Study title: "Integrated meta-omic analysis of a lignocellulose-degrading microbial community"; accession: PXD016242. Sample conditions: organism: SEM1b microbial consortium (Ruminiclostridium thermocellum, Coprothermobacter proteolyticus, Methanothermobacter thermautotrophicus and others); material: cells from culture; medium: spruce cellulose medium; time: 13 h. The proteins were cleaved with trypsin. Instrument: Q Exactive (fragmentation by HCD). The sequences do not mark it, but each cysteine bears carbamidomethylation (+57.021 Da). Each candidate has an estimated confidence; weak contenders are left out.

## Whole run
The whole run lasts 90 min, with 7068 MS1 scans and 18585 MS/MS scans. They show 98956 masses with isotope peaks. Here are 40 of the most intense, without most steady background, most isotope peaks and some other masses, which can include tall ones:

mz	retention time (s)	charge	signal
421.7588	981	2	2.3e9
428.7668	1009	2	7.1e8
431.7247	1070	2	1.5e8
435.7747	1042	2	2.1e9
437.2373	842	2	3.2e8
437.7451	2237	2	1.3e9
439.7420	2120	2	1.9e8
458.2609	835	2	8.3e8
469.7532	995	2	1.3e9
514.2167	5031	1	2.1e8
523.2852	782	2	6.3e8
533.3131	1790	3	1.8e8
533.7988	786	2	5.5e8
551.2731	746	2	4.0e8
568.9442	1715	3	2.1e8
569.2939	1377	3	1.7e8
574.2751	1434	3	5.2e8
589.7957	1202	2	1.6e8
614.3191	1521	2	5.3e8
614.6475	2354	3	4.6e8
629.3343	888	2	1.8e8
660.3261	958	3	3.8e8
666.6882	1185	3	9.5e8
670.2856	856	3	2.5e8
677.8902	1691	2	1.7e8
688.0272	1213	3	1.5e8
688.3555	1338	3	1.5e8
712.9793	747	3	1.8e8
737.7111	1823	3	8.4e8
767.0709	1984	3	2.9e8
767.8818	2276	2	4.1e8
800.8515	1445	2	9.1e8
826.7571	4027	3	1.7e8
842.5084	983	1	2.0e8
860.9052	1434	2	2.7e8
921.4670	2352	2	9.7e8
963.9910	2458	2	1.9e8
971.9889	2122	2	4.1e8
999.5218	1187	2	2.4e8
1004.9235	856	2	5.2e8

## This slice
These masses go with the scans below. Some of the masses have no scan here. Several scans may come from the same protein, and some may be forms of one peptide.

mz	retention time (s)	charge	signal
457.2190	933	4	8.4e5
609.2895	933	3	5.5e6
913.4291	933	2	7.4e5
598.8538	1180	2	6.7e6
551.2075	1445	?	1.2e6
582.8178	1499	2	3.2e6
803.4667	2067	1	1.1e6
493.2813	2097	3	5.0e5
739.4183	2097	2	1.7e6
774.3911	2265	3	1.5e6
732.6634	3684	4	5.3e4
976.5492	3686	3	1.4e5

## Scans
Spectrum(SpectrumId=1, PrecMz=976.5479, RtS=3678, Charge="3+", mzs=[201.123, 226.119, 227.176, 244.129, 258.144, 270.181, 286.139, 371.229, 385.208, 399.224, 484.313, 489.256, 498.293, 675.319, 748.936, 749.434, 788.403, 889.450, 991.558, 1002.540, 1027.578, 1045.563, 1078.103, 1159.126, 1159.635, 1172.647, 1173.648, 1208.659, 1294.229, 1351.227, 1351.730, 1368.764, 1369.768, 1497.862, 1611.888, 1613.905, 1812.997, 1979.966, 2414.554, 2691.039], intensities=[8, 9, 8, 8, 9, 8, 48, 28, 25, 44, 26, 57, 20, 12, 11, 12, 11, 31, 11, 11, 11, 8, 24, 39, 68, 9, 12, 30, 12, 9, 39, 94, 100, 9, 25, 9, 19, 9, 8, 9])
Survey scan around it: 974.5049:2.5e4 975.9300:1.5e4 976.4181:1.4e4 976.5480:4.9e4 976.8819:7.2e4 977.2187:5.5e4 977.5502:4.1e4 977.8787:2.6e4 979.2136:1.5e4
Suggested sequence: ILDGLVYTAGITVDKPVGLLTLADWQR
Chance of being right: 99%
Close rivals: none found
From: 3-oxoacyl-[acyl-carrier-protein] reductase (3-ketoacyl-acyl carrier protein reductase) (COPRO5265_0255, B5Y776, Coprothermobacter proteolyticus)
Marked peaks: int(TV) = 201.123, b2 = 227.176, int(DK) = 244.129, int(GLV) = 270.181, int(LDG) = 286.139, a4 = 371.229, int(DGLV) = 385.208, b4 = 399.224, y3 = 489.256, y5 = 675.319, y13^2+ = 748.936, y13^2+ 13C = 749.434, y6 = 788.403, y7 = 889.450, y18^2+ = 991.558, y8 = 1002.540, y21^2+ = 1159.126, y21^2+ 13C = 1159.635, y10 = 1172.647, y10 13C = 1173.648, y22^2+ = 1208.659, y25^2+ = 1351.227, y12-NH3 = 1351.730, y12 = 1368.764, y12 13C = 1369.768, y14 = 1611.888, b18 = 1812.997

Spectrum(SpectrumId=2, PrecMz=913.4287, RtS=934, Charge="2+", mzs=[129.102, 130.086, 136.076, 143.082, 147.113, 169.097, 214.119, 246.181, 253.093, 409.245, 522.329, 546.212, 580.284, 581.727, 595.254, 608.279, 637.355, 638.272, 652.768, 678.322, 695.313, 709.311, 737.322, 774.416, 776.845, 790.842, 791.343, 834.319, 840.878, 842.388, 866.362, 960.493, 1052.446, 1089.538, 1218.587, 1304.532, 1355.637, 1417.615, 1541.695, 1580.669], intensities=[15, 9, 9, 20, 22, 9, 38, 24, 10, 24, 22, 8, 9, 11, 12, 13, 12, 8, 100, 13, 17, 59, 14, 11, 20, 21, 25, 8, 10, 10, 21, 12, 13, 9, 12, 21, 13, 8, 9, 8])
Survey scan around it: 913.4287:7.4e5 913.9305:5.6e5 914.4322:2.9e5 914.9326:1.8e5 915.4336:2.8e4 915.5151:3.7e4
Suggested sequence: KSQHYLDVTDEESFK
Chance of being right: 60%
Close rivals: VNGEEFTADRM(ox)DQAVK 5%
Another sequence also explains some of the peaks.
From: 3-oxoacyl-[acyl-carrier-protein] reductase (3-ketoacyl-acyl carrier protein reductase) (COPRO5265_0255, B5Y776, Coprothermobacter proteolyticus), if the peptide is right
Marked peaks (top candidate): y1-H2O = 129.102, y1-NH3 = 130.086, Y immonium = 136.076, y1 = 147.113, y14-NH3^2+ = 840.878, y9-NH3 = 1052.446

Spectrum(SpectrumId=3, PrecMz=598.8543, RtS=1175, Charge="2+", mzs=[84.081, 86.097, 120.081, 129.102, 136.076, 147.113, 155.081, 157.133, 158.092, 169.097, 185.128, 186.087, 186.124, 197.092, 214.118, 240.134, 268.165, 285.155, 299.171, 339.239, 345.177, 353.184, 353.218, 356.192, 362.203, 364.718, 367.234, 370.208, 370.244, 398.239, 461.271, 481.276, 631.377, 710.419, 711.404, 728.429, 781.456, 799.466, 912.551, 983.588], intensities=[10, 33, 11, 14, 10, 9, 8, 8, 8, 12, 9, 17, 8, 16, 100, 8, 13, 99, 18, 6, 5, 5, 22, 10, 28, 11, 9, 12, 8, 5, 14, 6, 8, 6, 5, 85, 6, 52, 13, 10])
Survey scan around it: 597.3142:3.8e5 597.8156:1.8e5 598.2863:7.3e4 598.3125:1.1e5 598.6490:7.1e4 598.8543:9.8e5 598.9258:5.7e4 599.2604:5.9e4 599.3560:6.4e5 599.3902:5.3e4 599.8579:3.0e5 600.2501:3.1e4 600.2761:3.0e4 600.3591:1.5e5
Suggested sequence: VNAIAPGLVNTK
Chance of being right: 99%
Close rivals: none found
From: 3-oxoacyl-[acyl-carrier-protein] reductase (3-ketoacyl-acyl carrier protein reductase) (COPRO5265_0255, B5Y776, Coprothermobacter proteolyticus)
Marked peaks: K-NH3 immonium = 84.081, L/I immonium = 86.097, y1-H2O = 129.102, y1 = 147.113, int(PG) = 155.081, int(AI-CO) = 157.133, int(NA-CO) = 158.092, int(AP) = 169.097, int(AI) = 185.128, int(NA) = 186.087, a2 = 186.124, b2-NH3 = 197.092, b2 = 214.118, int(PGL) = 268.165, b3 = 285.155, int(NAI) = 299.171, y3-NH3 = 345.177, int(AIAP) = 353.218, y3 = 362.203, y7^2+ = 364.718, int(PGLV) = 367.234, int(NAIA) = 370.208, a4 = 370.244, b4 = 398.239, y4 = 461.271, int(PGLVN) = 481.276, y6 = 631.377, y7-H2O = 710.419, y7-NH3 = 711.404, y7 = 728.429, y8-H2O = 781.456, y8 = 799.466, y9 = 912.551, y10 = 983.588

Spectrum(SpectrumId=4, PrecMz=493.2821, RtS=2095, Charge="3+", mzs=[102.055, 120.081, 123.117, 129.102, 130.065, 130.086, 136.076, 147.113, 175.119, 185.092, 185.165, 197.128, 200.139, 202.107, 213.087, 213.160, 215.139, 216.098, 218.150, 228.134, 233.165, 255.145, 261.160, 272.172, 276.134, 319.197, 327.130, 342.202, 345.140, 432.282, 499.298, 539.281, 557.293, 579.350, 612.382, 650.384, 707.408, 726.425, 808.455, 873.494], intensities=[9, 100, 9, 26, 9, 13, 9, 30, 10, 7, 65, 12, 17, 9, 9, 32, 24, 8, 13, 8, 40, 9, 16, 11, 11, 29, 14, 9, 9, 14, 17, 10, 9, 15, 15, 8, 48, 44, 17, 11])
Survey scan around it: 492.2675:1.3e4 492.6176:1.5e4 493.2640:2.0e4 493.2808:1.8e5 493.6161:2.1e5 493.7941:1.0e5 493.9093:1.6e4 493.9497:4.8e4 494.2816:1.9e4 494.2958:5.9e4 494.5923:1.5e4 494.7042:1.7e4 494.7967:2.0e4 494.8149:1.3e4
Suggested sequence: VIETNLTGAFLTAK
Chance of being right: 99%
Close rivals: none found
From: 3-oxoacyl-[acyl-carrier-protein] reductase (3-ketoacyl-acyl carrier protein reductase) (COPRO5265_0255, B5Y776, Coprothermobacter proteolyticus)
Marked peaks: E immonium = 102.055, F immonium = 120.081, y1-H2O = 129.102, y1-NH3 = 130.086, y1 = 147.113, a2 = 185.165, int(LT-H2O) = 197.128, y2-H2O = 200.139, b2 = 213.160, int(LT) = 215.139, int(TN) = 216.098, y2 = 218.150, int(NL) = 228.134, int(GAF) = 276.134, y3 = 319.197, int(ETN-H2O) = 327.130, b3 = 342.202, int(ETN) = 345.140, y4 = 432.282, b5-H2O = 539.281, b5 = 557.293, y5 = 579.350, y6 = 650.384, y7 = 707.408, y8 = 808.455
Likely co-fragmented peptide: LFNINLPR/2 at m/z 493.79, with y1 = 175.119, b2 = 261.160, y2 = 272.172, y4 = 499.298, y5 = 612.382, y6 = 726.425, y7 = 873.494

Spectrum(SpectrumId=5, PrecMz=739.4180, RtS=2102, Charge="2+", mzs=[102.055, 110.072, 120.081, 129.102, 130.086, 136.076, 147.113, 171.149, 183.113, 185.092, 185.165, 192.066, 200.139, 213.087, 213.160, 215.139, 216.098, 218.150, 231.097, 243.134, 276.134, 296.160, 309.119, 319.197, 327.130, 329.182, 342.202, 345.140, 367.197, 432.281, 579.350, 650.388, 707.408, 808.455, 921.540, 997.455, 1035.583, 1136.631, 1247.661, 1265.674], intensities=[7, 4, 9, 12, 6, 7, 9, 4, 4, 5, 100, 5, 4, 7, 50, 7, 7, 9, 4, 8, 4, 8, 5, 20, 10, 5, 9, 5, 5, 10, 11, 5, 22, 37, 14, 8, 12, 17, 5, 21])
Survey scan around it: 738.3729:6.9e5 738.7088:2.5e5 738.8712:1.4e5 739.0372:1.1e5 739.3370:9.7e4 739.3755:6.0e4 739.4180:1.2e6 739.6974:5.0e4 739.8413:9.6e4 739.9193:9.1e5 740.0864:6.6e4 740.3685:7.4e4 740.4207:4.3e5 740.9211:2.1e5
Same neutral mass as scan 4, at another charge and at about the same time. Recurring here: scan 4's y1, y2, y3, y4, y5, y6, y7 and y8.
Suggested sequence: VIETNLTGAFLTAK
Chance of being right: 99%
Close rivals: none found
From: 3-oxoacyl-[acyl-carrier-protein] reductase (3-ketoacyl-acyl carrier protein reductase) (COPRO5265_0255, B5Y776, Coprothermobacter proteolyticus)
Marked peaks: E immonium = 102.055, F immonium = 120.081, y1-H2O = 129.102, y1-NH3 = 130.086, y1 = 147.113, a2 = 185.165, y2-H2O = 200.139, int(ET-H2O) = 213.087, b2 = 213.160, int(LT) = 215.139, int(TN) = 216.098, y2 = 218.150, int(ET) = 231.097, int(IE) = 243.134, int(GAF) = 276.134, y3 = 319.197, int(ETN-H2O) = 327.130, int(TNL) = 329.182, b3 = 342.202, int(ETN) = 345.140, y4 = 432.281, y5 = 579.350, y6 = 650.388, y7 = 707.408, y8 = 808.455, y9 = 921.540, y10 = 1035.583, y11 = 1136.631, y12-H2O = 1247.661, y12 = 1265.674

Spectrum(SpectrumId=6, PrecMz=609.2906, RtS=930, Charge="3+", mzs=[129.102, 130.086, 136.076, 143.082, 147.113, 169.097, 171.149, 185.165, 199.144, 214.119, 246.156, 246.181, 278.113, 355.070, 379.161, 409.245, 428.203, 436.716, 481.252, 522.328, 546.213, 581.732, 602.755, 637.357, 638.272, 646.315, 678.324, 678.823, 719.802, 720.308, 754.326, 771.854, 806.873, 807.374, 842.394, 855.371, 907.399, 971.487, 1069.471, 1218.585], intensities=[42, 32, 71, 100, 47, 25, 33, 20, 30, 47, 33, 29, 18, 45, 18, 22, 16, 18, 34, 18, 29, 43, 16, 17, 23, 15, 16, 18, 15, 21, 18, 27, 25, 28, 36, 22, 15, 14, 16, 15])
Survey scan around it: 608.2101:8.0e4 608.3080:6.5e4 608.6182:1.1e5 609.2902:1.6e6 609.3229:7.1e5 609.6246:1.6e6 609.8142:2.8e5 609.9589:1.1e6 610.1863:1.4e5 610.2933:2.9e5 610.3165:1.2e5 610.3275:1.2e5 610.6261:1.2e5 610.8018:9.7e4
Suggested sequence: KSQHYLDVTDEESFK
Chance of being right: 90%
Close rivals: none found
From: 3-oxoacyl-[acyl-carrier-protein] reductase (3-ketoacyl-acyl carrier protein reductase) (COPRO5265_0255, B5Y776, Coprothermobacter proteolyticus)
Marked peaks: y1-H2O = 129.102, y1-NH3 = 130.086, Y immonium = 136.076, y1 = 147.113, b7-NH3^2+ = 428.203, b7^2+ = 436.716, b4 = 481.252, y6 = 754.326, y7 = 855.371, b8 = 971.487, y9 = 1069.471

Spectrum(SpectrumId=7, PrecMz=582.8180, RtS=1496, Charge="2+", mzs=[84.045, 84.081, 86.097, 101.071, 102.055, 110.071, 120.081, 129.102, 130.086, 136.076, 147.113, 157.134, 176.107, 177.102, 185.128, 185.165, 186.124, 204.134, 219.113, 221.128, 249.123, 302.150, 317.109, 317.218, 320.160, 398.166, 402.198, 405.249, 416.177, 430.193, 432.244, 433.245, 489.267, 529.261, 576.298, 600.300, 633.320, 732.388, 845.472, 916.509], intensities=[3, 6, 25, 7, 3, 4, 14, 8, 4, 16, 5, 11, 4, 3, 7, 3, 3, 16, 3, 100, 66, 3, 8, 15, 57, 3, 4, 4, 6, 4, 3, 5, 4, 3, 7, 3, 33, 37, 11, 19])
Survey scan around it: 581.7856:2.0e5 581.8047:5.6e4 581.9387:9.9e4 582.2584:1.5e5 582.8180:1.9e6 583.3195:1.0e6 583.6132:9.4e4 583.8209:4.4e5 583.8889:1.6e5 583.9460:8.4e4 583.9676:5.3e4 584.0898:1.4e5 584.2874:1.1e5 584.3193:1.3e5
Suggested sequence: TFAIVGSGDIGK
Chance of being right: 99%
Close rivals: none found
From: 3-oxoacyl-[acyl-carrier-protein] reductase (3-ketoacyl-acyl carrier protein reductase) (COPRO5265_0255, B5Y776, Coprothermobacter proteolyticus)
Marked peaks: K-NH3 immonium = 84.081, L/I immonium = 86.097, F immonium = 120.081, y1-H2O = 129.102, y1-NH3 = 130.086, y1 = 147.113, int(AI-CO) = 157.134, int(AI) = 185.128, y2-H2O = 186.124, y2 = 204.134, int(FA) = 219.113, a2 = 221.128, b2 = 249.123, b3-H2O = 302.150, int(GSGD) = 317.109, y3 = 317.218, b3 = 320.160, a4 = 405.249, y4 = 432.244, b4 = 433.245, y5 = 489.267, y6 = 576.298, y7 = 633.320, y8 = 732.388, y9 = 845.472, y10 = 916.509

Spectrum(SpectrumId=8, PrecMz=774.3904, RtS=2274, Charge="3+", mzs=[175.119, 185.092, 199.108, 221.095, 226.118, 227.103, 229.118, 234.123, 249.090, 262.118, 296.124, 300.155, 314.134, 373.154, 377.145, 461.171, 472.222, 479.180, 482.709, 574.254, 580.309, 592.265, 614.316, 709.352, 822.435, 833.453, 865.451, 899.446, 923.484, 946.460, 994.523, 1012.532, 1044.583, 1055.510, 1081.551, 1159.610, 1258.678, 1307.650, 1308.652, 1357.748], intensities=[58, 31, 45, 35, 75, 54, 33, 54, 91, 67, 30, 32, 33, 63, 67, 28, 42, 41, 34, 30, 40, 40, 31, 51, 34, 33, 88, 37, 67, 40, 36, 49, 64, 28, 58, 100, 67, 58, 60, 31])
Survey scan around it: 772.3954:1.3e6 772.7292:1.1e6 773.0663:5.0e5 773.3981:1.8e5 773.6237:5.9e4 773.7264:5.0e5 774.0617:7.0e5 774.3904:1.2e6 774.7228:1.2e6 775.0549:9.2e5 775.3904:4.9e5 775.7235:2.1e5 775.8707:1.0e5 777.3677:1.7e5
Suggested sequence: M(ox)TTELPQM(ox)VVDGFTQHTLLK
Chance of being right: 90%
Close rivals: none found
From: 3-oxoacyl-[acyl-carrier-protein] reductase (3-ketoacyl-acyl carrier protein reductase) (COPRO5265_0255, B5Y776, Coprothermobacter proteolyticus)
Marked peaks: b2-CH4SO = 185.092, a2 = 221.095, b2 = 249.090, int(PQM(ox)) = 373.154, b4-H2O = 461.171, int(PQM(ox)V) = 472.222, b4 = 479.180, b5-H2O = 574.254, y10^2+ = 580.309, b5 = 592.265, y15-CH4SO^2+ = 833.453, y15^2+ = 865.451, y9 = 1044.583, y10 = 1159.610, y11 = 1258.678, y12 = 1357.748

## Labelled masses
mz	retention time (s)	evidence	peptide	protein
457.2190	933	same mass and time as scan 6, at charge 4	KSQHYLDVTDEESFK	3-oxoacyl-[acyl-carrier-protein] reductase (3-ketoacyl-acyl carrier protein reductase) (B5Y776)
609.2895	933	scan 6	KSQHYLDVTDEESFK	3-oxoacyl-[acyl-carrier-protein] reductase (3-ketoacyl-acyl carrier protein reductase) (B5Y776)
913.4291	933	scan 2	KSQHYLDVTDEESFK (uncertain)	3-oxoacyl-[acyl-carrier-protein] reductase (3-ketoacyl-acyl carrier protein reductase) (B5Y776), if the peptide is right
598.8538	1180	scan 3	VNAIAPGLVNTK	3-oxoacyl-[acyl-carrier-protein] reductase (3-ketoacyl-acyl carrier protein reductase) (B5Y776)
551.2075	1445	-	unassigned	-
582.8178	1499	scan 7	TFAIVGSGDIGK	3-oxoacyl-[acyl-carrier-protein] reductase (3-ketoacyl-acyl carrier protein reductase) (B5Y776)
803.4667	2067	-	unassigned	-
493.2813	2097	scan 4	VIETNLTGAFLTAK	3-oxoacyl-[acyl-carrier-protein] reductase (3-ketoacyl-acyl carrier protein reductase) (B5Y776)
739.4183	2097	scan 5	VIETNLTGAFLTAK	3-oxoacyl-[acyl-carrier-protein] reductase (3-ketoacyl-acyl carrier protein reductase) (B5Y776)
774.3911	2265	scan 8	M(ox)TTELPQM(ox)VVDGFTQHTLLK	3-oxoacyl-[acyl-carrier-protein] reductase (3-ketoacyl-acyl carrier protein reductase) (B5Y776)
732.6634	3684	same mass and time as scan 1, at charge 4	ILDGLVYTAGITVDKPVGLLTLADWQR	3-oxoacyl-[acyl-carrier-protein] reductase (3-ketoacyl-acyl carrier protein reductase) (B5Y776)
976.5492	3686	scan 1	ILDGLVYTAGITVDKPVGLLTLADWQR	3-oxoacyl-[acyl-carrier-protein] reductase (3-ketoacyl-acyl carrier protein reductase) (B5Y776)

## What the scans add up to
- Scans 1, 3, 4, 5, 6, 7 and 8: 6 peptides of 3-oxoacyl-[acyl-carrier-protein] reductase (3-ketoacyl-acyl carrier protein reductase) (COPRO5265_0255, B5Y776, Coprothermobacter proteolyticus). These scans cover residues 9-20, 39-53, 61-101 and 156-187 of its 224 residues. Scan 2 may belong here too.